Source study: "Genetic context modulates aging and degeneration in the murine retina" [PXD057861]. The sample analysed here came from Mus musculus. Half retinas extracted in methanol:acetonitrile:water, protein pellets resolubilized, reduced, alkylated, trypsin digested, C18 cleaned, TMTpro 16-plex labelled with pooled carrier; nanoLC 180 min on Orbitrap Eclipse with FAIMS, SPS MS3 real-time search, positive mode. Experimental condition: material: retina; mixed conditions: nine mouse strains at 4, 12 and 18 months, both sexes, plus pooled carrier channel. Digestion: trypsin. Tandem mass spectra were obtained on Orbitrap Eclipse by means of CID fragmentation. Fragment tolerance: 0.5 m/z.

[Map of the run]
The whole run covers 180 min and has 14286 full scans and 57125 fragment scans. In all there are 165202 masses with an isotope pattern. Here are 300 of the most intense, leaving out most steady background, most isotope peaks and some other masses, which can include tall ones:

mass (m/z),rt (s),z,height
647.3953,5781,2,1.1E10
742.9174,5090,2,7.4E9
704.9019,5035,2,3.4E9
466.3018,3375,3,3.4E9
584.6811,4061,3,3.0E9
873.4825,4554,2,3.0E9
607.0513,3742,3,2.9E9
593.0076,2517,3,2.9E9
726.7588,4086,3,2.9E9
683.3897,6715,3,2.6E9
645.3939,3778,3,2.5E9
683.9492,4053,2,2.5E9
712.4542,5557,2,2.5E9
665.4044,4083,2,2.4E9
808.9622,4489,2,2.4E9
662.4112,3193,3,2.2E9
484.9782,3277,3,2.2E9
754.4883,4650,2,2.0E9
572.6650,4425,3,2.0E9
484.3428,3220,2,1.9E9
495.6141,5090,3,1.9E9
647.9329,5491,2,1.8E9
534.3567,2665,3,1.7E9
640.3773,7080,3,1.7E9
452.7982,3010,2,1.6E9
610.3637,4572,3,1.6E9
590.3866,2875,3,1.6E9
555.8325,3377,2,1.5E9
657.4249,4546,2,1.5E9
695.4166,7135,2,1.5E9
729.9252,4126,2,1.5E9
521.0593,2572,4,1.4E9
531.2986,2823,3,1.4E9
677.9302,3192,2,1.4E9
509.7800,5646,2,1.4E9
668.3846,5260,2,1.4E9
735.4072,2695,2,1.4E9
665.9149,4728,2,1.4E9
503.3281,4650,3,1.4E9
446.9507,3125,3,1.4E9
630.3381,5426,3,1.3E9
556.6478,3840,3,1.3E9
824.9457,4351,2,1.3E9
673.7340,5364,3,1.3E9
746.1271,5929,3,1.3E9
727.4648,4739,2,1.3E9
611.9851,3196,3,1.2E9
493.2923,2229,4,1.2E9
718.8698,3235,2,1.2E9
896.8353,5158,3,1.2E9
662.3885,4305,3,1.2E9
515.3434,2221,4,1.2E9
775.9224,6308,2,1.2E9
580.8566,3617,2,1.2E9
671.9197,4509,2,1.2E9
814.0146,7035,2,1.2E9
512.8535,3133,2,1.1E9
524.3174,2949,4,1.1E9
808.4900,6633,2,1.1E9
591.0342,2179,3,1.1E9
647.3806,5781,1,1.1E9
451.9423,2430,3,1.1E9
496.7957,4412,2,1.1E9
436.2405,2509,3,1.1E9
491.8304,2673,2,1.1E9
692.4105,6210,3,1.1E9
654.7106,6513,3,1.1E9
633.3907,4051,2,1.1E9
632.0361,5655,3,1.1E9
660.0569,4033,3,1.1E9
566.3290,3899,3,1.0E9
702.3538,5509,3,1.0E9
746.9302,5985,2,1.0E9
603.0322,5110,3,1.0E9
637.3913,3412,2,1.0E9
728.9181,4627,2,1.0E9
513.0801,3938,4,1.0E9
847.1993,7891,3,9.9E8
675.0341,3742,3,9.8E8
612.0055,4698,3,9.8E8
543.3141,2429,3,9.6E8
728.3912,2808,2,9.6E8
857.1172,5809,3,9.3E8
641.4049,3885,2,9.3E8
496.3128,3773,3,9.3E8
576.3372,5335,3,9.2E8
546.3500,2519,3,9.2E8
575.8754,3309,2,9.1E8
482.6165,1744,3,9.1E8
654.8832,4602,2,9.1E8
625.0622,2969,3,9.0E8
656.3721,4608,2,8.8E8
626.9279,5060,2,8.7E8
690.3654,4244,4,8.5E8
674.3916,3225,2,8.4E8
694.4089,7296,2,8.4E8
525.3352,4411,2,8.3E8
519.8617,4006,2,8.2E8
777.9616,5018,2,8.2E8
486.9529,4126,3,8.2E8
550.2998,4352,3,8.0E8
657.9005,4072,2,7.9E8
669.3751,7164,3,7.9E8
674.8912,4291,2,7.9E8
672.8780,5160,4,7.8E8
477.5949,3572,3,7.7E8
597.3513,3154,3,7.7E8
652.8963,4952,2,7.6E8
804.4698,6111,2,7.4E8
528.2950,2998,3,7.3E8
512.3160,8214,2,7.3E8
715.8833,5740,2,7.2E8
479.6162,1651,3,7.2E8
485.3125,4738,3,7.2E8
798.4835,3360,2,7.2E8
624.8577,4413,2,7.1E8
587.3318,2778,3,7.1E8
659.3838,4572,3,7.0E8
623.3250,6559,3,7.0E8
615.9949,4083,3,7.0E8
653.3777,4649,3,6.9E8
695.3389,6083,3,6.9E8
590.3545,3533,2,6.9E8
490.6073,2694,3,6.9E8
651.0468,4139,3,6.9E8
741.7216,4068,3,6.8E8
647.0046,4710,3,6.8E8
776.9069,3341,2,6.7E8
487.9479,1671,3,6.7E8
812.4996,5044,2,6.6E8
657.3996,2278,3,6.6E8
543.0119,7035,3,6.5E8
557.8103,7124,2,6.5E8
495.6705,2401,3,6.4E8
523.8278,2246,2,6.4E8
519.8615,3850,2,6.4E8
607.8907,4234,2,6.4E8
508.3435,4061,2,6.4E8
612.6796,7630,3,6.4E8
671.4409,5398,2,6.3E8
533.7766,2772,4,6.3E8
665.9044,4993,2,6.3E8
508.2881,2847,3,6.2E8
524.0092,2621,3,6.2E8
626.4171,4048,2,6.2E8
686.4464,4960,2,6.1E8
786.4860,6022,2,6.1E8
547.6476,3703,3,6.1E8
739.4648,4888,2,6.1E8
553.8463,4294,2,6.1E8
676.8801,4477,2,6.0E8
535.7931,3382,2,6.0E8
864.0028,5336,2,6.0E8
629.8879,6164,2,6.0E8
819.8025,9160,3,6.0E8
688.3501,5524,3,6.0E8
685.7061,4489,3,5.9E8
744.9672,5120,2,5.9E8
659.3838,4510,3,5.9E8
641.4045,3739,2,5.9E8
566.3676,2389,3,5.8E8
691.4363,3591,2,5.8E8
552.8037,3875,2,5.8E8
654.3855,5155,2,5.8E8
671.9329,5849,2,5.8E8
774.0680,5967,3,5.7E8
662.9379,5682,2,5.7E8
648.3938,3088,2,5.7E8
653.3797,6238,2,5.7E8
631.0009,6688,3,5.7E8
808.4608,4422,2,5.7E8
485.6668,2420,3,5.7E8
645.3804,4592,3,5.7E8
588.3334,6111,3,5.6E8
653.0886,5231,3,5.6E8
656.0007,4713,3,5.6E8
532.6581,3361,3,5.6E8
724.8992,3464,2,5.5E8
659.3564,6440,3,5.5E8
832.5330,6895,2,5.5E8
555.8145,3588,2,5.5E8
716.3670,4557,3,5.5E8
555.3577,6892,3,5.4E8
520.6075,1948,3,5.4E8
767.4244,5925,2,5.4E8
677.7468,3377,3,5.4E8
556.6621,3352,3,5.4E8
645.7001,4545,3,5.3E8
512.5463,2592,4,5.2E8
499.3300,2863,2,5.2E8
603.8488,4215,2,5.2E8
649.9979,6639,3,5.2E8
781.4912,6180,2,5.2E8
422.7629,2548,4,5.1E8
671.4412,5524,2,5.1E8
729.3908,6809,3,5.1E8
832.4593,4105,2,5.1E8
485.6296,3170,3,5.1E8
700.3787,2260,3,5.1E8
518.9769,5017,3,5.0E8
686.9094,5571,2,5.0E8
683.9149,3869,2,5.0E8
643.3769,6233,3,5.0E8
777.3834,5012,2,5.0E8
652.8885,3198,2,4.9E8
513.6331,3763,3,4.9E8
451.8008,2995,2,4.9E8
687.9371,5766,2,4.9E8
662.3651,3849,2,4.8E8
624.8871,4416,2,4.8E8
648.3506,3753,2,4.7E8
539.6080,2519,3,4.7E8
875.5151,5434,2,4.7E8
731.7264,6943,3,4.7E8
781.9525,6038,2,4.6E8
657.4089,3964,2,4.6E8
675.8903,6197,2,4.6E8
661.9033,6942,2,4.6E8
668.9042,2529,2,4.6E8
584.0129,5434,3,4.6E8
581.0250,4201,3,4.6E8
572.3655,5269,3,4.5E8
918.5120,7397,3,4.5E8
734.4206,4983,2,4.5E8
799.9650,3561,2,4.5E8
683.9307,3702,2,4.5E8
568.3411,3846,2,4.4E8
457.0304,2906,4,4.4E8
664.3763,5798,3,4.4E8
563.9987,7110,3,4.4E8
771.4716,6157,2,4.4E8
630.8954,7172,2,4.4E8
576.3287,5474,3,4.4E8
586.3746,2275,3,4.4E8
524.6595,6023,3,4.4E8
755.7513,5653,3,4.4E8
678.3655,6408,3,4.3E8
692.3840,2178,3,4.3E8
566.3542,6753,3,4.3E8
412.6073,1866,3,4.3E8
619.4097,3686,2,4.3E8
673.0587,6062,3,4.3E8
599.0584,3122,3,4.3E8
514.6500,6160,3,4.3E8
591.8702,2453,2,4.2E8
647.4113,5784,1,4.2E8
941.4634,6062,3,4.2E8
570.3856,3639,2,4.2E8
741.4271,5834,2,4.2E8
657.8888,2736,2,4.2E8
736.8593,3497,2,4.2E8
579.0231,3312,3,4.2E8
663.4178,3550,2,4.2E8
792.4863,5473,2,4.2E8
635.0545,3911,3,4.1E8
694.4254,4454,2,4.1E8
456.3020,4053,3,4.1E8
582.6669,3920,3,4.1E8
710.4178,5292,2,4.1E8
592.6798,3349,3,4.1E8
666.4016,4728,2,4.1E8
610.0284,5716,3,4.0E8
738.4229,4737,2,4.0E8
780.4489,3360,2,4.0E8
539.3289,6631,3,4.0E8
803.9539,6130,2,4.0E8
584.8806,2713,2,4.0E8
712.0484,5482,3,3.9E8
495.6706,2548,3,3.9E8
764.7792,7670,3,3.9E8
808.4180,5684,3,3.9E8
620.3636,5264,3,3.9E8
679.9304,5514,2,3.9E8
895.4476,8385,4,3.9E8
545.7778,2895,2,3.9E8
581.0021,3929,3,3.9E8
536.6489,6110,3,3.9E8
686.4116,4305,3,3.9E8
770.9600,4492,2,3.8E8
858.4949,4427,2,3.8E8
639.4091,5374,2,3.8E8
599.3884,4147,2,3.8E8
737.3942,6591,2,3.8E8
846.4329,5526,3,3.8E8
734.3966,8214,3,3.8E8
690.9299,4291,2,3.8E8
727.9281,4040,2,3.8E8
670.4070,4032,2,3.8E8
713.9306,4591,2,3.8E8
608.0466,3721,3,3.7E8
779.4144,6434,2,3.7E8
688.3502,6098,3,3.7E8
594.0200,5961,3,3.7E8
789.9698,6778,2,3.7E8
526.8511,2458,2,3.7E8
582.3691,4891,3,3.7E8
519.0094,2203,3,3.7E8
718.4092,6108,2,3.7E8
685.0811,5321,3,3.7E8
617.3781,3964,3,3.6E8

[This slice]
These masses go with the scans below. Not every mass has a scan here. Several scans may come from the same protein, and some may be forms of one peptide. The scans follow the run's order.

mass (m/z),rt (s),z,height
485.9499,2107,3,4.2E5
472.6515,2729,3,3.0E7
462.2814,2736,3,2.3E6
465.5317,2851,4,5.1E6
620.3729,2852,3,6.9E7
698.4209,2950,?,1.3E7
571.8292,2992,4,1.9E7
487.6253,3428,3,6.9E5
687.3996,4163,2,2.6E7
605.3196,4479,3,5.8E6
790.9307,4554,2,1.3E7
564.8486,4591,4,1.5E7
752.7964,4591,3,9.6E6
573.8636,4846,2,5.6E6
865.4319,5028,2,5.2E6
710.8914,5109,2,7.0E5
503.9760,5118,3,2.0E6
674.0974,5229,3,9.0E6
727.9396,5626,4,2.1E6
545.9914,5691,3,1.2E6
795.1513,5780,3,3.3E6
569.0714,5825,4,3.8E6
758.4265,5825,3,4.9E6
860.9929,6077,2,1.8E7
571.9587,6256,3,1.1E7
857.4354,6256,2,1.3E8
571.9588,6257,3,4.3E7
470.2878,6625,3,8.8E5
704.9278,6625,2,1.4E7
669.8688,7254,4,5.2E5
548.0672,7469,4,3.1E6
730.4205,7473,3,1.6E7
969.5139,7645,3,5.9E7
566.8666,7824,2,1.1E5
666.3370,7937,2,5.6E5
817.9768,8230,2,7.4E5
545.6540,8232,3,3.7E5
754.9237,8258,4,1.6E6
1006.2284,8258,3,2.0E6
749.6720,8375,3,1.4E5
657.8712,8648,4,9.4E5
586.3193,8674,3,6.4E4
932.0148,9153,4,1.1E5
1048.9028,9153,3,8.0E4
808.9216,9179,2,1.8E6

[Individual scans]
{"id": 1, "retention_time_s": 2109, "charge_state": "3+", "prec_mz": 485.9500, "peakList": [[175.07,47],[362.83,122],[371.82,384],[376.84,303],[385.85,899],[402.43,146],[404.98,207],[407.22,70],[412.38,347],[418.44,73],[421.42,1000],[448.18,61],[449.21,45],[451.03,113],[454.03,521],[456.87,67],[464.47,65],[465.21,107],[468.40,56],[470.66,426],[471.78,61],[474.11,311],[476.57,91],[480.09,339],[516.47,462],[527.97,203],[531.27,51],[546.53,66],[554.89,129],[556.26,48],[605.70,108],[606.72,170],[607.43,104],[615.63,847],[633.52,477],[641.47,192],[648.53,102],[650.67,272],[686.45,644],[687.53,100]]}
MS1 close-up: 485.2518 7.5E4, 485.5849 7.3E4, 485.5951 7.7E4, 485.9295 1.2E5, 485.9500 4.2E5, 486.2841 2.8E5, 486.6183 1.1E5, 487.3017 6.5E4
Best hit: (+304.21)-IAGSHAVNGVAR
P(correct): 0.99
From: Glycogen phosphorylase, muscle form (Pygm, Q9WUB3)
Fragment annotation: 385.85 b5++, 402.43 y4, 412.38 y8++, 418.44 b1, 421.42 b6++, 480.09 prec-H2O+++, 516.47 y5, 527.97 b8++, 546.53 b3, 615.63 y6, 633.52 b4, 641.47 b11++, 686.45 y7, 687.53 y7 M+1

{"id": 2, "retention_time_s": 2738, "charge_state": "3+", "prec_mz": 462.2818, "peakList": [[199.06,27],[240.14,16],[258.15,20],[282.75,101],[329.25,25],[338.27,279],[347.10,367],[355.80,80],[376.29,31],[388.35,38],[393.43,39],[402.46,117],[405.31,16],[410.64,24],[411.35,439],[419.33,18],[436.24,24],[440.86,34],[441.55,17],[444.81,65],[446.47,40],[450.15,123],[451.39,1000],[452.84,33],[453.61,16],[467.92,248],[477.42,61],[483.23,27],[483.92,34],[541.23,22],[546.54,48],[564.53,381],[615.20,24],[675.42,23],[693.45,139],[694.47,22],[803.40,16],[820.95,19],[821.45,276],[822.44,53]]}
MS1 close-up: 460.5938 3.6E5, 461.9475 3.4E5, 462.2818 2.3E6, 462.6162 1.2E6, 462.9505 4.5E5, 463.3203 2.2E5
Best hit: (+304.21)-STAEQLK(+304.21)
P(correct): 0.65
Runners-up: (+304.21)-STAQLEK(+304.21) (prob. 0.15); (+304.21)-ATQTDIK(+304.21) (prob. 0.05)
From: Hmmr protein (Hmmr, Q8VDR2), if the peptide is right
Fragment annotation (first sequence): 282.75 y2++ or b3++, 338.27 b4-H2O++, 347.10 b4++ or y3++, 402.46 b5-H2O++ or y4-H2O++, 411.35 y4++ or b5++, 451.39 y1, 467.92 b6++, 564.53 y2, 693.45 b4, 694.47 b4 M+1, 821.45 b5 or y4

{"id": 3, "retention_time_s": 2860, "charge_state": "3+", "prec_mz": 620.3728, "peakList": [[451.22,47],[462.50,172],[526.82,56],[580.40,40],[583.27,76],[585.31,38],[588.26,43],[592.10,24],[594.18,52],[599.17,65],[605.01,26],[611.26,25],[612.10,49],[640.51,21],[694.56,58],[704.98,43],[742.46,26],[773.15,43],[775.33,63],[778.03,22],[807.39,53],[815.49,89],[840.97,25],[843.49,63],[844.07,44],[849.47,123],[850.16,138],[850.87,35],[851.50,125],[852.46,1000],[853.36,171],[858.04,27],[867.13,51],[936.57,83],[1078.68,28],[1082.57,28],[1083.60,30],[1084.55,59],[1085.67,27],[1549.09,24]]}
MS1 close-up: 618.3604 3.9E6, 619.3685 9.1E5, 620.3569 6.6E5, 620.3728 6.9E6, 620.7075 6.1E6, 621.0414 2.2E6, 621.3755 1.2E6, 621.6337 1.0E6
Best hit: (+304.21)-AK(+304.21)DELNEK(+304.21)
P(correct): 0.99
From: Retinaldehyde-binding protein 1 (Rlbp1, Q9Z275)
Fragment annotation: 451.22 y1, 462.50 b3++, 580.40 y2, 640.51 b6++, 694.56 y3, 704.98 b7++, 742.46 y7++, 807.39 y4, 936.57 y5

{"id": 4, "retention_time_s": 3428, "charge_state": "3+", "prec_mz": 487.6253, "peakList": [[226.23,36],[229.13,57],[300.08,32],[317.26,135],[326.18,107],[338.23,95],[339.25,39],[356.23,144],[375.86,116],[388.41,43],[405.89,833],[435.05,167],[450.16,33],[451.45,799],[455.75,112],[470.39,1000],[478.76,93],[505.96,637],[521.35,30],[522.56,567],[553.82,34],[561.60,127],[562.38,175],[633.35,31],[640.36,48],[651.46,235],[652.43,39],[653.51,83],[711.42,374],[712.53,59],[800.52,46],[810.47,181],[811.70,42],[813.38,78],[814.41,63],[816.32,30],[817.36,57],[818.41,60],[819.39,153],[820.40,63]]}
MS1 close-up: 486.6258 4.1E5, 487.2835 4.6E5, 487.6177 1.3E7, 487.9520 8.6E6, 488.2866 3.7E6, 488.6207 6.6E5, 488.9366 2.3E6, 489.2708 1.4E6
Best hit: (+304.21)-YTAAVEAK(+304.21)
P(correct): 0.99
From: Prohibitin-2 (Phb2, O35129)
Fragment annotation: 226.23 y1++, 326.18 y3++, 356.23 b4++, 375.86 y4++, 405.89 b5++, 451.45 y1, 470.39 b6++, 505.96 b7++, 522.56 y2, 633.35 y3-H2O, 640.36 b3, 651.46 y3, 652.43 y3 M+1, 711.42 b4, 712.53 b4 M+1, 810.47 b5

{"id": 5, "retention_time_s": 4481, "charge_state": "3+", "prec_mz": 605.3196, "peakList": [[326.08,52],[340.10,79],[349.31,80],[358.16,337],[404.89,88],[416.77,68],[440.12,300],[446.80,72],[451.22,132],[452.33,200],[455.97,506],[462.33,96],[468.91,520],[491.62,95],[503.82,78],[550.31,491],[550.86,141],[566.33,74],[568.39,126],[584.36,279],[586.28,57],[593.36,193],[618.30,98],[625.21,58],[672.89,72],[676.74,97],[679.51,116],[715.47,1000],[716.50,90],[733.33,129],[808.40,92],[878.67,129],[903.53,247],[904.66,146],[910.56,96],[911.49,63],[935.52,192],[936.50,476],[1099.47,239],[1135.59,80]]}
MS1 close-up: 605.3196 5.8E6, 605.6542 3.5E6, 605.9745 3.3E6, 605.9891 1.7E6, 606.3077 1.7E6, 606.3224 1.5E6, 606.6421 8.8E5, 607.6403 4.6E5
Best hit: (+304.21)-C(+57.02)TIEAGYPGVLSSR
P(correct): 0.99
From: Retinaldehyde-binding protein 1 (Rlbp1, Q9Z275)
Fragment annotation: 349.31 y3, 358.16 y7++, 404.89 b4++, 440.12 y8++, 462.33 y4, 503.82 y10++, 550.31 b7++, 566.33 b2, 568.39 y11++, 618.30 y6, 625.21 y12++, 676.74 b10++, 679.51 b3, 715.47 y7, 716.50 y7 M+1, 733.33 b11++, 808.40 b4, 878.67 y8, 935.52 y9, 936.50 b6, 1099.47 b7, 1135.59 y11

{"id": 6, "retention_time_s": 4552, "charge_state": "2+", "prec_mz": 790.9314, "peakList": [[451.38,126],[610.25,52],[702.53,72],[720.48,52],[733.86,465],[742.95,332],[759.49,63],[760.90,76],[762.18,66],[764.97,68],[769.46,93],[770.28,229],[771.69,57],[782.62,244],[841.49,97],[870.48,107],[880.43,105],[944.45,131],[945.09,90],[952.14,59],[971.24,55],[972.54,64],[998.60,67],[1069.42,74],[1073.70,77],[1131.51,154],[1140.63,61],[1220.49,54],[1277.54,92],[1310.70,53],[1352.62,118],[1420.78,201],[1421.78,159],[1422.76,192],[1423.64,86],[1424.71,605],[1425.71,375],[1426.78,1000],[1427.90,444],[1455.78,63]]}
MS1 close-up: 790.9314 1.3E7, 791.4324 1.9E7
Best hit: no confident match

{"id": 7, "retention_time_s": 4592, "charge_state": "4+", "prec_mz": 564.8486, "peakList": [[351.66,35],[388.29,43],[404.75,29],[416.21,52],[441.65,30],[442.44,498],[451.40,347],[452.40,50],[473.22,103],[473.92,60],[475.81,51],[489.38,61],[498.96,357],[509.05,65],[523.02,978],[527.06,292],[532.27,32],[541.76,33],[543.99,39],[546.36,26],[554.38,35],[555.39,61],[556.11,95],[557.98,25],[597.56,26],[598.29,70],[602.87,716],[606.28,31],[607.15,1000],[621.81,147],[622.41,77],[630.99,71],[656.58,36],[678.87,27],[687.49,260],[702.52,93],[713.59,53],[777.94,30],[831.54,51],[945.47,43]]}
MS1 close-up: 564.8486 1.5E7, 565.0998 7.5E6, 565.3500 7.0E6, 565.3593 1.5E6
Best hit: (+304.21)-GLAGVENVSELK(+304.21)K(+304.21)
P(correct): 0.99
From: Glycogen phosphorylase, muscle form (Pygm, Q9WUB3)
Fragment annotation: 442.44 y2++, 451.40 y1, 452.40 y1 M+1, 473.22 b7++, 498.96 y3++, 523.02 b8++, 546.36 b3, 607.15 y5++, 621.81 b10-H2O++, 630.99 b10++, 656.58 y6++, 687.49 b11++, 702.52 b5, 713.59 y7++, 777.94 y8++, 831.54 b6, 945.47 b7

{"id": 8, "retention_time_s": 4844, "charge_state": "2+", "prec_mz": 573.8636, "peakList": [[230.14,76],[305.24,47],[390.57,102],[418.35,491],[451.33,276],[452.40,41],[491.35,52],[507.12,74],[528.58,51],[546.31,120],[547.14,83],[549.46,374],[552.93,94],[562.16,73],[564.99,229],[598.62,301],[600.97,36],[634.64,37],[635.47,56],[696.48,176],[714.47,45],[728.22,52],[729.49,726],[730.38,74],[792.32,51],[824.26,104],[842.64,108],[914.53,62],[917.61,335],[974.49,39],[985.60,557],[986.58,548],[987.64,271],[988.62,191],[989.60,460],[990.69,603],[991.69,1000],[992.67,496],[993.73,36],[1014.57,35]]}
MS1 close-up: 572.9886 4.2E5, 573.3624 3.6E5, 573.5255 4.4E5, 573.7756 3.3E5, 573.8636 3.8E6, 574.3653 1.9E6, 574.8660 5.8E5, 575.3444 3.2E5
Best hit: unassigned

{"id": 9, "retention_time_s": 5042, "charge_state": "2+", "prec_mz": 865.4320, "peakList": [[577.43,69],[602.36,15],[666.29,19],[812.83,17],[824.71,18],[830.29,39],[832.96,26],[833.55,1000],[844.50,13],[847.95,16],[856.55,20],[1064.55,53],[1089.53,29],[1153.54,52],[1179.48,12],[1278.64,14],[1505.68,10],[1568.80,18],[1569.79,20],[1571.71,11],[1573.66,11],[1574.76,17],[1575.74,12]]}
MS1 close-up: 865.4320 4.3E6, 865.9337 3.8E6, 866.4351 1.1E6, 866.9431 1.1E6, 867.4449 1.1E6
Best hit: (+304.21)-M(+15.99)VDMLQDSFPAR
P(correct): 0.90
From: Retinaldehyde-binding protein 1 (Rlbp1, Q9Z275)
Fragment annotation: 577.43 y5, 856.55 prec-H2O++, 1064.55 y9, 1153.54 b7

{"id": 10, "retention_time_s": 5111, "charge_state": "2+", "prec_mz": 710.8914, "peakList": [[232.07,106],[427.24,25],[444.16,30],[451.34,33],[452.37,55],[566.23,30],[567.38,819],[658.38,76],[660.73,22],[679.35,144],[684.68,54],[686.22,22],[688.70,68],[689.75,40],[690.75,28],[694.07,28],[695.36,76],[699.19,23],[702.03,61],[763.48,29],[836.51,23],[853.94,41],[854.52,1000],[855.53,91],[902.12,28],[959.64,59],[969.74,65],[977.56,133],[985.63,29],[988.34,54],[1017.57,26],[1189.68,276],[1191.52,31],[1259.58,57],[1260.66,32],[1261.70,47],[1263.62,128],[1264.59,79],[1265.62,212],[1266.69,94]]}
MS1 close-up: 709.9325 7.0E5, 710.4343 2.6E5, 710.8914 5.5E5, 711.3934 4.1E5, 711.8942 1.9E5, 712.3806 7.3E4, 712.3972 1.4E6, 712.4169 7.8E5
Best hit: (+304.21)-FDPVTLPDGR
P(correct): 0.99
From: NADP-dependent malic enzyme (Me1, P06801)
Fragment annotation: 232.07 y2, 427.24 y4-NH3, 444.16 y4, 452.37 b1, 567.38 b2, 658.38 y6, 702.03 prec-H2O++, 763.48 b4, 854.52 y8, 855.53 y8 M+1, 959.64 b6-H2O, 977.56 b6, 1189.68 b8

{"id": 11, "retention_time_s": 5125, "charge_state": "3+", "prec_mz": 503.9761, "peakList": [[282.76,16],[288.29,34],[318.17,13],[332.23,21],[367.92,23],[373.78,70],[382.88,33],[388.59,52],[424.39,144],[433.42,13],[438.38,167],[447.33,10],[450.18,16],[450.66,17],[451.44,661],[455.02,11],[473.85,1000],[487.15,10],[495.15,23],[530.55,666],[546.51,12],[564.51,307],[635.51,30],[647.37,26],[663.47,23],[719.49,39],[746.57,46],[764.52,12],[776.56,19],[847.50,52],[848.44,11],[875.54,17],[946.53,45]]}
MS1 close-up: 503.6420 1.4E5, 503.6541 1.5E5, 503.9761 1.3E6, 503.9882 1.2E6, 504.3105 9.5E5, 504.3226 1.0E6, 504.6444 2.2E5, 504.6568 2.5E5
Best hit: (+304.21)-NDLVEALK(+304.21)
P(correct): 0.99
From: Isoform 2 of F-actin-capping protein subunit beta (Capzb, P47757-2) (or a close relative)
Fragment annotation: 382.88 y4++, 438.38 b5++, 451.44 y1, 473.85 b6++, 530.55 b7++, 564.51 y2, 635.51 y3, 647.37 b3, 764.52 y4, 875.54 b5, 946.53 b6

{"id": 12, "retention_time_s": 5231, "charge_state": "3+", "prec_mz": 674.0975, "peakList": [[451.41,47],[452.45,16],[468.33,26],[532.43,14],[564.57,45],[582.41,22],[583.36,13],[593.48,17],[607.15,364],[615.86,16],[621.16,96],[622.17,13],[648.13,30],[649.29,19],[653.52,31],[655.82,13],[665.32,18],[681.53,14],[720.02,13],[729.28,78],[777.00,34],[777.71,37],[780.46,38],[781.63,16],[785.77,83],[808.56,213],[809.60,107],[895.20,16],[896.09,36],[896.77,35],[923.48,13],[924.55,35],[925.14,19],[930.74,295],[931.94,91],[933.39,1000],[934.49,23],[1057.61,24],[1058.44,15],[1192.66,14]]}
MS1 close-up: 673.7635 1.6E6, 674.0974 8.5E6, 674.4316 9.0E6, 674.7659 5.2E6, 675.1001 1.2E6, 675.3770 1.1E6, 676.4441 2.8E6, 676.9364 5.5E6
Best hit: (+304.21)-YNVVK(+304.21)PFLK(+304.21)
P(correct): 0.99
From: Retinaldehyde-binding protein 1 (Rlbp1, Q9Z275)
Fragment annotation: 451.41 y1, 452.45 y1 M+1, 468.33 b1, 564.57 y2, 582.41 b2, 607.15 b5++, 621.16 y5++, 653.52 a3, 729.28 b7++, 780.46 b4, 781.63 b4 M+1, 785.77 b8++, 808.56 y4, 809.60 y4 M+1

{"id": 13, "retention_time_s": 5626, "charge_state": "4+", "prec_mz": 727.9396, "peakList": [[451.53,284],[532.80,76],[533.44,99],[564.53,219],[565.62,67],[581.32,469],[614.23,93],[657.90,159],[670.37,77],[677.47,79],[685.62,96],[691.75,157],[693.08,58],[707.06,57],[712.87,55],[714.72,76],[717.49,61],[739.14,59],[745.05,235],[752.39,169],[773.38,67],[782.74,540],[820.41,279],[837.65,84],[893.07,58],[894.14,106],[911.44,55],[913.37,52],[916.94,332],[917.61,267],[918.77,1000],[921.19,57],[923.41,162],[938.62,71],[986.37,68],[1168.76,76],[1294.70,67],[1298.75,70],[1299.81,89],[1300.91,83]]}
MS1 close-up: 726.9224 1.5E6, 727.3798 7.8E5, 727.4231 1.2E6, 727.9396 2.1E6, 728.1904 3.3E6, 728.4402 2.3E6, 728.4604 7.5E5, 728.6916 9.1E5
Best hit: (+304.21)-LK(+304.21)VDK(+304.21)EDVMTC(+57.02)LIK(+304.21)
P(correct): 0.99
From: 4'-phosphopantetheine phosphatase (Pank4, Q80YV4)
Fragment annotation: 451.53 y1, 564.53 y2, 565.62 y2 M+1, 581.32 b7+++, 614.23 b8+++, 657.90 b9+++, 677.47 y3, 691.75 b10+++, 707.06 y9++, 745.05 b11+++, 782.74 b12+++, 820.41 b13+++, 837.65 y4, 923.41 y10++, 938.62 y5, 986.37 b9++, 1168.76 y7

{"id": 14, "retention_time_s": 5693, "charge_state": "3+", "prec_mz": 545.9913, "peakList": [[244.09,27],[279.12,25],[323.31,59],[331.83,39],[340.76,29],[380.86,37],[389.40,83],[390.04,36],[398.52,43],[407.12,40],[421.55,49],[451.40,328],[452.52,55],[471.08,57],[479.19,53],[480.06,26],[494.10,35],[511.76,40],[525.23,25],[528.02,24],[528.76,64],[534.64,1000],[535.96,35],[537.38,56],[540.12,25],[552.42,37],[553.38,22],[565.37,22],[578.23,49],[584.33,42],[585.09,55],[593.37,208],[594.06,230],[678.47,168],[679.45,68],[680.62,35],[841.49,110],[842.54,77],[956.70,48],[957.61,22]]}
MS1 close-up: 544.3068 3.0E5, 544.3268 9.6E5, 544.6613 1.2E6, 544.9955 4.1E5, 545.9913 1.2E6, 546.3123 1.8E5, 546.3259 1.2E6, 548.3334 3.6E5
Best hit: (+304.21)-FLLYDQTK(+304.21)
P(correct): 0.99
From: Polymerase delta-interacting protein 2 (Poldip2, Q91VA6)
Fragment annotation: 389.40 y4-H2O++, 398.52 y4++, 421.55 b4++, 451.40 y1, 537.38 a2, 552.42 y2, 565.37 b2, 678.47 b3, 679.45 b3 M+1, 841.49 b4, 842.54 b4 M+1, 956.70 b5, 957.61 b5 M+1

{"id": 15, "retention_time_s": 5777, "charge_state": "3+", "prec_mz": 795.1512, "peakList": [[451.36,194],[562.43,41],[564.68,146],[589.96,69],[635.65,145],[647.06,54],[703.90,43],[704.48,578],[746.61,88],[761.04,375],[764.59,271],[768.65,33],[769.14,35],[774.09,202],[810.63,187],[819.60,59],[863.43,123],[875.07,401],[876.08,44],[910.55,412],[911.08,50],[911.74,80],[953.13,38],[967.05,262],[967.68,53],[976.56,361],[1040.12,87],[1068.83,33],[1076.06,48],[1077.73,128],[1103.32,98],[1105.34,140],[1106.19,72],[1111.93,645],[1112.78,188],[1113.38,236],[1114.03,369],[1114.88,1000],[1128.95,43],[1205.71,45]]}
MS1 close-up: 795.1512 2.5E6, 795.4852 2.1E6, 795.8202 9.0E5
Relative to scan 11, the neutral mass is about 873.53 Da heavier. The peaks in common include that scan's y1, y2, y3 and y4. Moved by the same mass, divided by the ion's charge: scan 11's b5++ to 875.07 (b10++ here), b6++ to 910.55 (b11++ here), y4++ to 819.60 (y9++ here).
Best hit: (+304.21)-QEALK(+304.21)NDLVEALK(+304.21)
P(correct): 0.99
From: Isoform 2 of F-actin-capping protein subunit beta (Capzb, P47757-2) (or a close relative)
Fragment annotation: 451.36 y1, 562.43 b2, 564.68 y2, 589.96 b5++, 635.65 y3, 647.06 b6++, 704.48 b7++, 746.61 b4 or y4-H2O, 761.04 b8++, 764.59 y4, 810.63 b9++ or y9-H2O++, 819.60 y9++, 863.43 y5, 875.07 b10++, 910.55 b11++, 967.05 b12++ or y12-H2O++, 976.56 y12++ or y6, 1205.71 y8

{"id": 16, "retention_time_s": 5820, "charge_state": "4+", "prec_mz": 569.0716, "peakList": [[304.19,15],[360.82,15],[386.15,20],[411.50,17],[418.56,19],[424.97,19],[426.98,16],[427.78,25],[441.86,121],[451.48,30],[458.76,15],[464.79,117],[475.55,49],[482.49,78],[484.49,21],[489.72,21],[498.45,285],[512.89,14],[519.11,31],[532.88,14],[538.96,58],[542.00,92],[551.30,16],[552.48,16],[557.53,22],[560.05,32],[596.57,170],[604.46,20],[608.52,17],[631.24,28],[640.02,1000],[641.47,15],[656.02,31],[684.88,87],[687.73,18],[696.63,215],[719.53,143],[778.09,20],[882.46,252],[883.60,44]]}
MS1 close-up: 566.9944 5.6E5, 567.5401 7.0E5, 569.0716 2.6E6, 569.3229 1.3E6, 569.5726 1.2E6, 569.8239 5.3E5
Best hit: (+304.21)-IGEDYISDLDQLRK(+304.21)
P(correct): 0.99
From: Glycogen phosphorylase, muscle form (Pygm, Q9WUB3)
Fragment annotation: 441.86 b5++, 451.48 y1, 464.79 y9+++, 475.55 b2, 482.49 y5++, 498.45 b6++, 519.11 y10+++, 538.96 y6++, 542.00 b7++, 596.57 y7++, 604.46 b3, 640.02 y8++, 656.02 b9++, 696.63 y9++, 719.53 b4, 778.09 y10++, 882.46 b5, 883.60 b5 M+1

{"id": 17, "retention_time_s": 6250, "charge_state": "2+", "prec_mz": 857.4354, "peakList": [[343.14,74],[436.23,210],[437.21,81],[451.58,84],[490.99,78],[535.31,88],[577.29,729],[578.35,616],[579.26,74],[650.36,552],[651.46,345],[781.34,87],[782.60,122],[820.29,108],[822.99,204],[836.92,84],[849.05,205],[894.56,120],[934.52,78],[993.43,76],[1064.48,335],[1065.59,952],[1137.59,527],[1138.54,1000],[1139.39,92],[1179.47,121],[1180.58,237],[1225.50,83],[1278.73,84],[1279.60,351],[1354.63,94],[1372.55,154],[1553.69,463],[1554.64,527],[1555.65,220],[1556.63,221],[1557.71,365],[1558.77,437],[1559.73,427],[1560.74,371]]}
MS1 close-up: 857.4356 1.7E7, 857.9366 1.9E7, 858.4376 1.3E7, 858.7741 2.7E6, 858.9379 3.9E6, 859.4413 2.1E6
Against scan 9, the neutral mass is about 15.99 Da lighter. Shared peaks include scan 9's y5 and y9. Shifted by that mass: that scan's b7 to 1137.59.
Best hit: (+304.21)-MVDMLQDSFPAR
P(correct): 0.99
From: Retinaldehyde-binding protein 1 (Rlbp1, Q9Z275)
Fragment annotation: 343.14 y3, 436.23 b1, 437.21 b1 M+1, 535.31 b2, 577.29 y5, 650.36 b3, 781.34 b4, 820.29 y7, 894.56 b5, 1064.48 y9, 1137.59 b7, 1179.47 y10, 1278.73 y11, 1354.63 b9-NH3

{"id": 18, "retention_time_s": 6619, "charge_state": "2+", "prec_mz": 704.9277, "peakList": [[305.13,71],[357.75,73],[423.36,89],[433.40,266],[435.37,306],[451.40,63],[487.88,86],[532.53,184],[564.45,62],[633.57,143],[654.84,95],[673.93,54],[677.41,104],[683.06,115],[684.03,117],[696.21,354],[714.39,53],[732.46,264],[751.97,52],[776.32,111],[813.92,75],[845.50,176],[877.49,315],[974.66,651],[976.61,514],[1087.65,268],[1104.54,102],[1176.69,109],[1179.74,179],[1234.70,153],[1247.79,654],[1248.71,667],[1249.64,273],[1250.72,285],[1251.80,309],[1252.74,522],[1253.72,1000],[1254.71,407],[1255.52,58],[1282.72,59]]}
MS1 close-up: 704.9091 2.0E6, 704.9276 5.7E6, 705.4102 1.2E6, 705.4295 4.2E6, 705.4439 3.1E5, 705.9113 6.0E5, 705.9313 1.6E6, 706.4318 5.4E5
Best hit: (+304.21)-QVTVLELFR
P(correct): 0.99
From: Solute carrier family 2, facilitated glucose transporter member 3 (Slc2a3, P32037)
Fragment annotation: 305.13 y2-NH3, 433.40 b1, 435.37 y3, 532.53 b2, 564.45 y4, 633.57 b3, 677.41 y5, 696.21 prec-H2O++, 714.39 b4-H2O, 732.46 b4, 776.32 y6, 845.50 b5, 877.49 y7, 974.66 b6, 976.61 y8, 1087.65 b7, 1234.70 b8

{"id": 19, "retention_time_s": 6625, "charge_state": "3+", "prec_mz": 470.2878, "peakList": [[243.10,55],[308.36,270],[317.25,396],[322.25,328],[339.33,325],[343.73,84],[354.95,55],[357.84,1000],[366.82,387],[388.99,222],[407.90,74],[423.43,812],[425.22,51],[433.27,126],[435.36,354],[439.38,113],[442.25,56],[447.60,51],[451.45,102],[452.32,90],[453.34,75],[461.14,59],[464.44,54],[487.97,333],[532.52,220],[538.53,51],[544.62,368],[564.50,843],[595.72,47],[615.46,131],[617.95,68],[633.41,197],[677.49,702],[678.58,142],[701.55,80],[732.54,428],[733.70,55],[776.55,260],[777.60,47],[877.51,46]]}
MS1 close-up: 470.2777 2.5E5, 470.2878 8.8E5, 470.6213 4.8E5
Same neutral mass as scan 18, at another charge and at about the same time. The peaks in common include scan 18's b2, b3, b4, y3, y4, y5, y6 and y7.
Best hit: (+304.21)-QVTVLELFR
P(correct): 0.99
From: Solute carrier family 2, facilitated glucose transporter member 3 (Slc2a3, P32037)
Fragment annotation: 322.25 y2, 339.33 y5++, 357.84 b4-H2O++, 366.82 b4++, 388.99 y6++, 423.43 b5++, 433.27 b1, 435.36 y3, 439.38 y7++, 464.44 prec-H2O+++, 487.97 b6++, 532.52 b2, 544.62 b7++, 564.50 y4, 615.46 b3-H2O, 617.95 b8++, 633.41 b3, 677.49 y5, 678.58 y5 M+1, 732.54 b4, 733.70 b4 M+1, 776.55 y6, 777.60 y6 M+1, 877.51 y7

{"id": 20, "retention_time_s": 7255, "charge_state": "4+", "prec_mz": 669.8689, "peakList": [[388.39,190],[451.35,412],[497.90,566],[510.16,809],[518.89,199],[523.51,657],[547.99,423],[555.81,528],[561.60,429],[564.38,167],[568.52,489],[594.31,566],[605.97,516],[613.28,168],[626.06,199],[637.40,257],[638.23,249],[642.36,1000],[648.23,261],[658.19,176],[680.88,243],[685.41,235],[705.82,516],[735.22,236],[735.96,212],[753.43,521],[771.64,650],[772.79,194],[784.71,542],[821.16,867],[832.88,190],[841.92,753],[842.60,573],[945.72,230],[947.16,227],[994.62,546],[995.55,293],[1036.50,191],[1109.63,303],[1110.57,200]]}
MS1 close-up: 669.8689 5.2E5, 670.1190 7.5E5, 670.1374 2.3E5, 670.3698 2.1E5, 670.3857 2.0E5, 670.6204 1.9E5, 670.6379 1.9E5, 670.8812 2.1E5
Best hit: (+304.21)-EGFDPSVVK(+304.21)DPLFYLDAR
P(correct): 0.90
From: Long-chain fatty acid transport protein 4 (Slc27a4, Q91VE0)
Fragment annotation: 497.90 y8++, 518.89 b7++, 547.99 y11+++, 637.40 y5, 642.36 y14+++, 753.43 b4, 771.64 y10++, 784.71 b9++, 821.16 y11++, 841.92 b10++, 947.16 b12++, 994.62 y8, 995.55 y8 M+1, 1036.50 b7, 1109.63 y9, 1110.57 y9 M+1

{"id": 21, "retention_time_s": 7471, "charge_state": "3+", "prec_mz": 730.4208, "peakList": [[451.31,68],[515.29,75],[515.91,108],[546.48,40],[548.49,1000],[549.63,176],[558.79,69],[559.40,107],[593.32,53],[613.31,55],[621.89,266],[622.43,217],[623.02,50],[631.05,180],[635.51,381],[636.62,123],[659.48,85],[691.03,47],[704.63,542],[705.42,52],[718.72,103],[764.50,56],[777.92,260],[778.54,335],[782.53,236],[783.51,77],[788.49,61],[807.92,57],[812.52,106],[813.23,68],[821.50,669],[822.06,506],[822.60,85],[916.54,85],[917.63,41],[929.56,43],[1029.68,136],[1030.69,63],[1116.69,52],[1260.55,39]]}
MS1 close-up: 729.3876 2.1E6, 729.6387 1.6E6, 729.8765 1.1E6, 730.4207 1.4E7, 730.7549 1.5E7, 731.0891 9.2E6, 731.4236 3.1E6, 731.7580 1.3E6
Best hit: (+304.21)-QIIEQLSSGFFSPK(+304.21)
P(correct): 0.99
From: Glycogen phosphorylase, muscle form (Pygm, Q9WUB3)
Fragment annotation: 451.31 y1, 546.48 b2, 548.49 y2, 549.63 y2 M+1, 558.79 b7++, 593.32 b8-H2O++, 621.89 b9-H2O++, 631.05 b9++, 635.51 y3, 636.62 y3 M+1, 659.48 b3, 704.63 b10++, 764.50 y4-H2O, 777.92 b11++, 782.53 y4, 783.51 y4 M+1, 788.49 b4, 812.52 b12-H2O++, 821.50 b12++, 916.54 b5, 917.63 b5 M+1, 929.56 y5, 1029.68 b6, 1030.69 b6 M+1, 1116.69 b7

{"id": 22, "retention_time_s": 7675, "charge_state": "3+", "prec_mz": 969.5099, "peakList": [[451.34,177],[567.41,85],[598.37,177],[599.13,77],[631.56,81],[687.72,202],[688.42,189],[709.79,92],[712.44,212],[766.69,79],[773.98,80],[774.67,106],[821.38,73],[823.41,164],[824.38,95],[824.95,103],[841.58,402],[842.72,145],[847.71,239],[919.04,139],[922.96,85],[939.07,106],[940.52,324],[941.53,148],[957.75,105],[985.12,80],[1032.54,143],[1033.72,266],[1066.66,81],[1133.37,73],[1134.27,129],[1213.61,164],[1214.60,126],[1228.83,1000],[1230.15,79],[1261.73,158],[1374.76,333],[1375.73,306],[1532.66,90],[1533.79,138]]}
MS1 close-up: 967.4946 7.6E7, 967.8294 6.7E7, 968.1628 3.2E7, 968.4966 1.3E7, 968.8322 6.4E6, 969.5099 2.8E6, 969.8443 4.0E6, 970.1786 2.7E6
Best hit: (+304.21)-LLENEETQIN(+0.98)GFC(+57.02)IVENFK(+304.21)
P(correct): 0.90
From: Retinaldehyde-binding protein 1 (Rlbp1, Q9Z275)
Fragment annotation: 451.34 y1, 567.41 b7++, 598.37 y2, 631.56 b8++, 687.72 b9++, 709.79 y9++, 712.44 y3, 766.69 y10++, 773.98 b11++, 823.41 y11++, 841.58 y4, 842.72 y4 M+1, 847.71 b12++, 940.52 y5, 941.53 y5 M+1, 1032.54 b6, 1033.72 b15++, 1213.61 y7, 1214.60 y7 M+1, 1228.83 b18++, 1261.73 b8, 1374.76 b9, 1375.73 b9 M+1, 1532.66 y10

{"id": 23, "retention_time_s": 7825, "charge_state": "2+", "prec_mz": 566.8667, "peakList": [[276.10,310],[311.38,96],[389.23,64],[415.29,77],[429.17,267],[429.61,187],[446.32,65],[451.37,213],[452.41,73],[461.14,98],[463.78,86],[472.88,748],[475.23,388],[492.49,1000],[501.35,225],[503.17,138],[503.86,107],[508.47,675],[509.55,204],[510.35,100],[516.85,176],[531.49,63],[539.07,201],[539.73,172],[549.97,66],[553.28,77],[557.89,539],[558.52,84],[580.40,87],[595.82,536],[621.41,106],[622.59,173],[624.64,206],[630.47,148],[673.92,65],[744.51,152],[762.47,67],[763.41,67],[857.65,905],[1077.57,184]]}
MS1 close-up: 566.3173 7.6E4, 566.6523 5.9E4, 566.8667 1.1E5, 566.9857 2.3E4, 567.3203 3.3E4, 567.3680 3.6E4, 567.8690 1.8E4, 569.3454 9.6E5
Best hit: (+304.21)-VLLGGISGL
P(correct): 0.99
From: Mitochondrial dicarboxylate carrier (Slc25a10, Q9QZD8)
Fragment annotation: 276.10 y3, 389.23 y4, 446.32 y5, 503.17 y6, 557.89 prec-H2O++, 630.47 b3, 744.51 b5, 857.65 b6

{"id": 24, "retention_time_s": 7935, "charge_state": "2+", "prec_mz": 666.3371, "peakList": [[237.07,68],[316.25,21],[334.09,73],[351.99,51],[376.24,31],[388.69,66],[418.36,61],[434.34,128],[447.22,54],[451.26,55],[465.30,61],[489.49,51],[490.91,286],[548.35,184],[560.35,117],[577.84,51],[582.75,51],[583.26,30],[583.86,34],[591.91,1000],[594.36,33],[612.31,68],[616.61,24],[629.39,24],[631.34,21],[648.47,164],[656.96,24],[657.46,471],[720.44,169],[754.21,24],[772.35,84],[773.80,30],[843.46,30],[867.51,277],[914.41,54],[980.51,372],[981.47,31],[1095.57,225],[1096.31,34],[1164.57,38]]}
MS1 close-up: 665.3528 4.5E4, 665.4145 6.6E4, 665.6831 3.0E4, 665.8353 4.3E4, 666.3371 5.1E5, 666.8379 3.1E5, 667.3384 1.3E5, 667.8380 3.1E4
Best hit: (+304.21)-LAAC(+57.02)FLDSM
P(correct): 0.99
From: Glycogen phosphorylase, muscle form (Pygm, Q9WUB3) (or a close relative)
Fragment annotation: 237.07 y2, 334.09 y3-H2O, 418.36 b1, 447.22 y4-H2O, 465.30 y4, 489.49 b2, 560.35 b3, 594.36 y5-H2O, 612.31 y5, 657.46 prec-H2O++, 720.44 b4, 772.35 y6, 843.46 y7, 867.51 b5, 914.41 y8, 980.51 b6, 981.47 b6 M+1, 1095.57 b7, 1164.57 b8-H2O

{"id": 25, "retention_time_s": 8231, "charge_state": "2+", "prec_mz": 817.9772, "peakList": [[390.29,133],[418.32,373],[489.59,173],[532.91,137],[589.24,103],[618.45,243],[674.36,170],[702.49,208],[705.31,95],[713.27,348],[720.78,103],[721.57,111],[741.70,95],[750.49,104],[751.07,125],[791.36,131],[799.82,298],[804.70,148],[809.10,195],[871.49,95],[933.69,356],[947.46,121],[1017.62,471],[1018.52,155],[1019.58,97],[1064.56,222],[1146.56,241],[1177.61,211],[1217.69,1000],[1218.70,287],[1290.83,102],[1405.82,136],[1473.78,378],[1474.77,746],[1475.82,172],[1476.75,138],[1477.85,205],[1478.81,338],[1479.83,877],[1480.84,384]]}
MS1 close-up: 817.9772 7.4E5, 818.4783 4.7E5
Best hit: (+304.21)-IAESVEMLILGR
P(correct): 0.99
From: Solute carrier family 2, facilitated glucose transporter member 3 (Slc2a3, P32037)
Fragment annotation: 390.29 a1, 418.32 b1, 618.45 b3, 702.49 y6, 705.31 b4, 804.70 b5, 809.10 prec-H2O++, 933.69 b6, 1017.62 y9, 1018.52 y9 M+1, 1064.56 b7, 1146.56 y10, 1177.61 b8, 1217.69 y11, 1218.70 y11 M+1, 1290.83 b9

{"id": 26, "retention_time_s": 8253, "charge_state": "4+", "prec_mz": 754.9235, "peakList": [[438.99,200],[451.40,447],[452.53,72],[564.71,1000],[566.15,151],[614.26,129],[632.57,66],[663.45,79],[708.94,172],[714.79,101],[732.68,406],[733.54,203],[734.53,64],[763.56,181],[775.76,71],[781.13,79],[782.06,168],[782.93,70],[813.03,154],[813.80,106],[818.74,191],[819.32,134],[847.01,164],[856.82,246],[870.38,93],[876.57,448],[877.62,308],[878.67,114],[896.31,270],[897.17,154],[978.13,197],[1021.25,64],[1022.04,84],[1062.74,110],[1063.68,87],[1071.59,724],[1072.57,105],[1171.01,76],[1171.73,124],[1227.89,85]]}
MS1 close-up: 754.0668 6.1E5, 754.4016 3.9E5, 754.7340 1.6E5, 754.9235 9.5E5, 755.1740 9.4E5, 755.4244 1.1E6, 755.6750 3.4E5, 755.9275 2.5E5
Best hit: (+304.21)-IITMLPSSMNAVEVYSGANGILK(+304.21)
P(correct): 0.99
From: 3-hydroxyisobutyrate dehydrogenase, mitochondrial (Hibadh, Q99L13)
Fragment annotation: 438.99 b5++, 451.40 y1, 452.53 y1 M+1, 564.71 y2, 632.57 b3, 663.45 y10++, 732.68 b11++, 763.56 b4, 782.06 b12++, 813.03 y13++, 870.38 y14++, 876.57 b5, 877.62 b5 M+1, 896.31 b14++, 1021.25 b16++, 1171.01 b20++

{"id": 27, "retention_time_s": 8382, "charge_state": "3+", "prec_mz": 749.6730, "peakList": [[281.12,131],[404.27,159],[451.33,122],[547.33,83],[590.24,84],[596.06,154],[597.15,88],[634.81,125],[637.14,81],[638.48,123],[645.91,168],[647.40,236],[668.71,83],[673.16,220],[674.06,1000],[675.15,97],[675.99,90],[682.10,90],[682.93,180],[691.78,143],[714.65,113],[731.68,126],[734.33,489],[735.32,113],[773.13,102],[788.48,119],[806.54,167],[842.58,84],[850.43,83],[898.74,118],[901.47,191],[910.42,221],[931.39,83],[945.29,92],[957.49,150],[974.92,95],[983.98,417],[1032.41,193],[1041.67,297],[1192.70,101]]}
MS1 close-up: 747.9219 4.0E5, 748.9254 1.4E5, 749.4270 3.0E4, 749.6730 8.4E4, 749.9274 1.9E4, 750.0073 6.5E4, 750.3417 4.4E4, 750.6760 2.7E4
Best hit: (+304.21)-VWGSPGGEDTGDLDEFDF
P(correct): 0.90
From: Protein OS-9 (Os9, Q8K2C7)
Fragment annotation: 281.12 y2, 404.27 b1, 590.24 b2, 645.91 b10++, 647.40 b3, 674.06 b11++, 734.33 b4, 735.32 b4 M+1, 788.48 b13++, 901.47 b15-H2O++, 910.42 b15++, 957.49 y8, 974.92 b16-H2O++, 983.98 b16++, 1041.67 b17++

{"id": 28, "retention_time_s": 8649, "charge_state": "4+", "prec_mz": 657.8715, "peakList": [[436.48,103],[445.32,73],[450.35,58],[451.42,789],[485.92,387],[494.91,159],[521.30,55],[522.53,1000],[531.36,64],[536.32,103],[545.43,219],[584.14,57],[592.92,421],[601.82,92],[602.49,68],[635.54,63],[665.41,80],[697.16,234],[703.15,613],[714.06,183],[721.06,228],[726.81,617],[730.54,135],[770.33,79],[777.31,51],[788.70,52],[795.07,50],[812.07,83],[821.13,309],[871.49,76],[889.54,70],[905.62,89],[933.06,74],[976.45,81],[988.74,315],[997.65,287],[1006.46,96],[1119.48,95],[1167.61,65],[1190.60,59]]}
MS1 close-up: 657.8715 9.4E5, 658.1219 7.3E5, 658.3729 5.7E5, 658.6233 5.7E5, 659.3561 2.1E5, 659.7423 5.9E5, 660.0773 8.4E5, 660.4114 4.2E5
Best hit: (+304.21)-LIAEGTVTLQEFEEEIAK(+304.21)
P(correct): 0.99
From: 2-oxoglutarate dehydrogenase-like, mitochondrial (Ogdhl, B2RXT3)
Fragment annotation: 451.42 y1, 494.91 b7++, 522.53 y2, 531.36 b2, 545.43 b8++, 592.92 b9-H2O++, 601.82 b9++, 602.49 b3, 635.54 y3, 714.06 y9++, 730.54 b11++, 788.70 b5, 795.07 b12-H2O++, 812.07 y11-H2O++, 821.13 y11++, 871.49 b6-H2O, 889.54 b6, 933.06 b14++, 988.74 b7, 997.65 b15++

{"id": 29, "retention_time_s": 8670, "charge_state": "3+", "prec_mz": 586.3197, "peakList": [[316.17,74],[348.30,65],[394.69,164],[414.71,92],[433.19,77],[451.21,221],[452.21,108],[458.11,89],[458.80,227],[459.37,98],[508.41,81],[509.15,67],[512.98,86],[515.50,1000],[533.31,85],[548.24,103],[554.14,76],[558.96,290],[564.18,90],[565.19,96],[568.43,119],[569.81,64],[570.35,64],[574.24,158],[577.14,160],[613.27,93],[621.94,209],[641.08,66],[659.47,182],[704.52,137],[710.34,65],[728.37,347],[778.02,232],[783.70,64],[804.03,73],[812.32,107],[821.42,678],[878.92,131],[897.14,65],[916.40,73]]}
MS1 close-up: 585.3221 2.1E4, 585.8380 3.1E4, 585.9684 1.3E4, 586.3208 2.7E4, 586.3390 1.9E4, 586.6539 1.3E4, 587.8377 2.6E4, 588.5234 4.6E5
Against scan 21, this peptide measures about 432.30 Da lighter. Shared peaks include scan 21's b3, b5, b7++, b10++, b11++ and b12++.
Best hit: (+304.21)-QIIEQLSSGFFSP
P(correct): 0.90
From: Glycogen phosphorylase, muscle form (Pygm, Q9WUB3)
Fragment annotation: 433.19 b1, 515.50 b6++, 554.14 y5, 558.96 b7++, 621.94 b9-H2O++, 659.47 b3, 704.52 b10++, 710.34 y7-H2O, 728.37 y7, 778.02 b11++, 821.42 b12++, 916.40 b5

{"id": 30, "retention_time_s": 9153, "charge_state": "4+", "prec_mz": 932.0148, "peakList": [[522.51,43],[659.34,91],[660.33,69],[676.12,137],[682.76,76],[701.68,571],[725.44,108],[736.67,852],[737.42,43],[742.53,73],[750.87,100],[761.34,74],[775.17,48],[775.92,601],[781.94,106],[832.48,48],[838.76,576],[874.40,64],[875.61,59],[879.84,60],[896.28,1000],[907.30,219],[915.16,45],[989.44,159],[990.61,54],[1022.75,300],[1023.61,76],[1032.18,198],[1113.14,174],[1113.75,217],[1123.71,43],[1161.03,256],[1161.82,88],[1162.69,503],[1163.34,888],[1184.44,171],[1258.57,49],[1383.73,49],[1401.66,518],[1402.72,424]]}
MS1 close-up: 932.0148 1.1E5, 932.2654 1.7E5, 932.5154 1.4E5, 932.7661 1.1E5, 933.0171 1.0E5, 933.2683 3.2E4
Best hit: (+304.21)-LERPLVNLPLLLDPSSYVPDTVDLTDDALAR
P(correct): 0.90
From: 4'-phosphopantetheine phosphatase (Pank4, Q80YV4)
Fragment annotation: 701.68 y13++, 725.44 b10++, 750.87 y14++, 761.34 y7, 781.94 b11++, 832.48 y15++, 838.76 b12++, 874.40 y8, 896.28 b13++, 989.44 y9, 990.61 y9 M+1, 1022.75 b16-H2O++, 1113.14 b17++, 1162.69 b18++, 1383.73 y13-H2O, 1401.66 y13, 1402.72 y13 M+1

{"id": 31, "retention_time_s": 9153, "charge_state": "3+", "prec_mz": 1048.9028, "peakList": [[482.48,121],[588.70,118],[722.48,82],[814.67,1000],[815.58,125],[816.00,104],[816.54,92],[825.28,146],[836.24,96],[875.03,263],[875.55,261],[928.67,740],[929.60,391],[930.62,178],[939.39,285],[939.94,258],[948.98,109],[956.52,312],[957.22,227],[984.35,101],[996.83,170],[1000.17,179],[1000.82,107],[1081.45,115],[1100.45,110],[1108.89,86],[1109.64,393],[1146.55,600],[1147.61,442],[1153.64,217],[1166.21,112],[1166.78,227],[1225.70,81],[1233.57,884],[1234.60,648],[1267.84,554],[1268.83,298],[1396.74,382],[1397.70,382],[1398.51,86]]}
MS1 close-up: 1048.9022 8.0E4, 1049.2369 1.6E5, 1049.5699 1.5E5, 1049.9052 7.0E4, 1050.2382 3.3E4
Best hit: (+304.21)-GLILINPQNPLGDVYSPEELQDFLR
P(correct): 0.90
From: 1-aminocyclopropane-1-carboxylate synthase-like protein 1 (Accs, A2AIG8)
Fragment annotation: 814.67 b5, 815.58 b5 M+1, 875.03 b14++, 928.67 b6, 929.60 b6 M+1, 939.39 y16++, 956.52 b15++, 996.83 y17++, 1000.17 b16++, 1146.55 y9, 1147.61 y9 M+1, 1153.64 b8, 1166.21 y20++, 1233.57 y10, 1234.60 y10 M+1, 1267.84 b9, 1268.83 b9 M+1, 1396.74 y11, 1397.70 y11 M+1

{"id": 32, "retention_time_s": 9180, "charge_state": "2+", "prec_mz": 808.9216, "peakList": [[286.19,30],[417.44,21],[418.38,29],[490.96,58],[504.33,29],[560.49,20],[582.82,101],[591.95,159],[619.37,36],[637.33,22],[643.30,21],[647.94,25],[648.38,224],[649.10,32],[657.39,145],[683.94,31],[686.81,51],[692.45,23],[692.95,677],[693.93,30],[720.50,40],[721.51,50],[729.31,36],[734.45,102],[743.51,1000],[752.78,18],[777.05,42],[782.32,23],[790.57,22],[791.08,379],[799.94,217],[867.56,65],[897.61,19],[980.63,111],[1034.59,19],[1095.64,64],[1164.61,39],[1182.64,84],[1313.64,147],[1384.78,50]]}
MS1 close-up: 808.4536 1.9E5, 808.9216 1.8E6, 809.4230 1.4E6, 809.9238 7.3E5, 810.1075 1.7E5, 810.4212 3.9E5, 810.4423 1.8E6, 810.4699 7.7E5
Against scan 24, this peptide measures about 285.17 Da heavier. Recurring here: scan 24's b1, b3, b4, b5, b6 and b7. Shifted by that mass: that scan's y5 to 897.61 (y8 here).
Best hit: (+304.21)-LAAC(+57.02)FLDSMATL
P(correct): 0.99
From: Glycogen phosphorylase, muscle form (Pygm, Q9WUB3) (or a close relative)
Fragment annotation: 286.19 y3-H2O, 418.38 b1, 504.33 y5-H2O, 560.49 b3, 619.37 y6-H2O, 637.33 y6, 692.45 a4, 720.50 b4, 799.94 prec-H2O++, 867.56 b5, 897.61 y8, 980.63 b6, 1095.64 b7, 1164.61 b8-H2O, 1182.64 b8, 1313.64 b9, 1384.78 b10

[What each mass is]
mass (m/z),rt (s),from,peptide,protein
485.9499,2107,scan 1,(+304.21)-IAGSHAVNGVAR,Pygm
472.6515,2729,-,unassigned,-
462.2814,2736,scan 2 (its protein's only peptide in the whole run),(+304.21)-STAEQLK(+304.21) (uncertain),"Hmmr, if the peptide is right (rests on one peptide)"
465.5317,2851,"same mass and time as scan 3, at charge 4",(+304.21)-AK(+304.21)DELNEK(+304.21),Rlbp1
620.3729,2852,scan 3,(+304.21)-AK(+304.21)DELNEK(+304.21),Rlbp1
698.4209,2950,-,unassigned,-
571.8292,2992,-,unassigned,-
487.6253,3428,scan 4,(+304.21)-YTAAVEAK(+304.21),Phb2
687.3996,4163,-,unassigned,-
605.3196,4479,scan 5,(+304.21)-C(+57.02)TIEAGYPGVLSSR,Rlbp1
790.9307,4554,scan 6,unassigned,-
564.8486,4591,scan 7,(+304.21)-GLAGVENVSELK(+304.21)K(+304.21),Pygm
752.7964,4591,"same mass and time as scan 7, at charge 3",(+304.21)-GLAGVENVSELK(+304.21)K(+304.21),Pygm
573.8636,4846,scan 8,unassigned,-
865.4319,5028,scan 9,(+304.21)-M(+15.99)VDMLQDSFPAR,Rlbp1
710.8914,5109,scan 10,(+304.21)-FDPVTLPDGR,Me1
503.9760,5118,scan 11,(+304.21)-NDLVEALK(+304.21),Capzb (or a close relative)
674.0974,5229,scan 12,(+304.21)-YNVVK(+304.21)PFLK(+304.21),Rlbp1
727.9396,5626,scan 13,(+304.21)-LK(+304.21)VDK(+304.21)EDVMTC(+57.02)LIK(+304.21),Pank4
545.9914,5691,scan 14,(+304.21)-FLLYDQTK(+304.21),Poldip2
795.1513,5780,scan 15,(+304.21)-QEALK(+304.21)NDLVEALK(+304.21),Capzb (or a close relative)
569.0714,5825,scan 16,(+304.21)-IGEDYISDLDQLRK(+304.21),Pygm
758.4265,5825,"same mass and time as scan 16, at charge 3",(+304.21)-IGEDYISDLDQLRK(+304.21),Pygm
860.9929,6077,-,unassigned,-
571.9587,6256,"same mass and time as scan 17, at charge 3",(+304.21)-MVDMLQDSFPAR,Rlbp1
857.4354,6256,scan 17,(+304.21)-MVDMLQDSFPAR,Rlbp1
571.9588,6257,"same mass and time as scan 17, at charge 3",(+304.21)-MVDMLQDSFPAR,Rlbp1
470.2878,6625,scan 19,(+304.21)-QVTVLELFR,Slc2a3
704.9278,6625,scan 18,(+304.21)-QVTVLELFR,Slc2a3
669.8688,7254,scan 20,(+304.21)-EGFDPSVVK(+304.21)DPLFYLDAR,Slc27a4
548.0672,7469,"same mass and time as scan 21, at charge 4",(+304.21)-QIIEQLSSGFFSPK(+304.21),Pygm
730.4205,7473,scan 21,(+304.21)-QIIEQLSSGFFSPK(+304.21),Pygm
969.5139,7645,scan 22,(+304.21)-LLENEETQIN(+0.98)GFC(+57.02)IVENFK(+304.21),Rlbp1
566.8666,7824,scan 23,(+304.21)-VLLGGISGL,Slc25a10
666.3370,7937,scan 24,(+304.21)-LAAC(+57.02)FLDSM,Pygm (or a close relative)
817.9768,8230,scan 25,(+304.21)-IAESVEMLILGR,Slc2a3
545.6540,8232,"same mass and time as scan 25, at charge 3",(+304.21)-IAESVEMLILGR,Slc2a3
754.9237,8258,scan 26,(+304.21)-IITMLPSSMNAVEVYSGANGILK(+304.21),Hibadh
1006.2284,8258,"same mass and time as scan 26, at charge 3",(+304.21)-IITMLPSSMNAVEVYSGANGILK(+304.21),Hibadh
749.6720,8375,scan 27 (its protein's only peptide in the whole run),(+304.21)-VWGSPGGEDTGDLDEFDF,Os9 (rests on one peptide)
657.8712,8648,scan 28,(+304.21)-LIAEGTVTLQEFEEEIAK(+304.21),Ogdhl
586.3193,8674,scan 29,(+304.21)-QIIEQLSSGFFSP,Pygm
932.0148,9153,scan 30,(+304.21)-LERPLVNLPLLLDPSSYVPDTVDLTDDALAR,Pank4
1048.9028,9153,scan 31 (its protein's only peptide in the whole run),(+304.21)-GLILINPQNPLGDVYSPEELQDFLR,Accs (rests on one peptide)
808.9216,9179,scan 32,(+304.21)-LAAC(+57.02)FLDSMATL,Pygm (or a close relative)

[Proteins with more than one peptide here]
- Scans 1, 7, 16, 21, 24, 29 and 32: 7 peptides of Glycogen phosphorylase, muscle form (Pygm, Q9WUB3). These scans cover residues 18-30, 140-151, 447-458, 508-521 and 741-754 of its 842 residues. 2 of the peptides could also come from a close relative.
- Scans 3, 5, 9, 12, 17 and 22: 5 peptides of Retinaldehyde-binding protein 1 (Rlbp1, Q9Z275). These scans cover residues 48-55, 138-151, 187-205, 223-234 and 251-259 of its 317 residues.
- Scans 11 and 15: 2 peptides of Isoform 2 of F-actin-capping protein subunit beta (Capzb, P47757-2). These scans cover residues 255-267 of its 272 residues. Each could also come from a close relative.
- Scans 13 and 30: 2 peptides of 4'-phosphopantetheine phosphatase (Pank4, Q80YV4). These scans cover residues 140-153 and 415-445 of its 820 residues.
- Scans 18, 19 and 25: 2 peptides of Solute carrier family 2, facilitated glucose transporter member 3 (Slc2a3, P32037). These scans cover residues 113-124 and 254-262 of its 493 residues.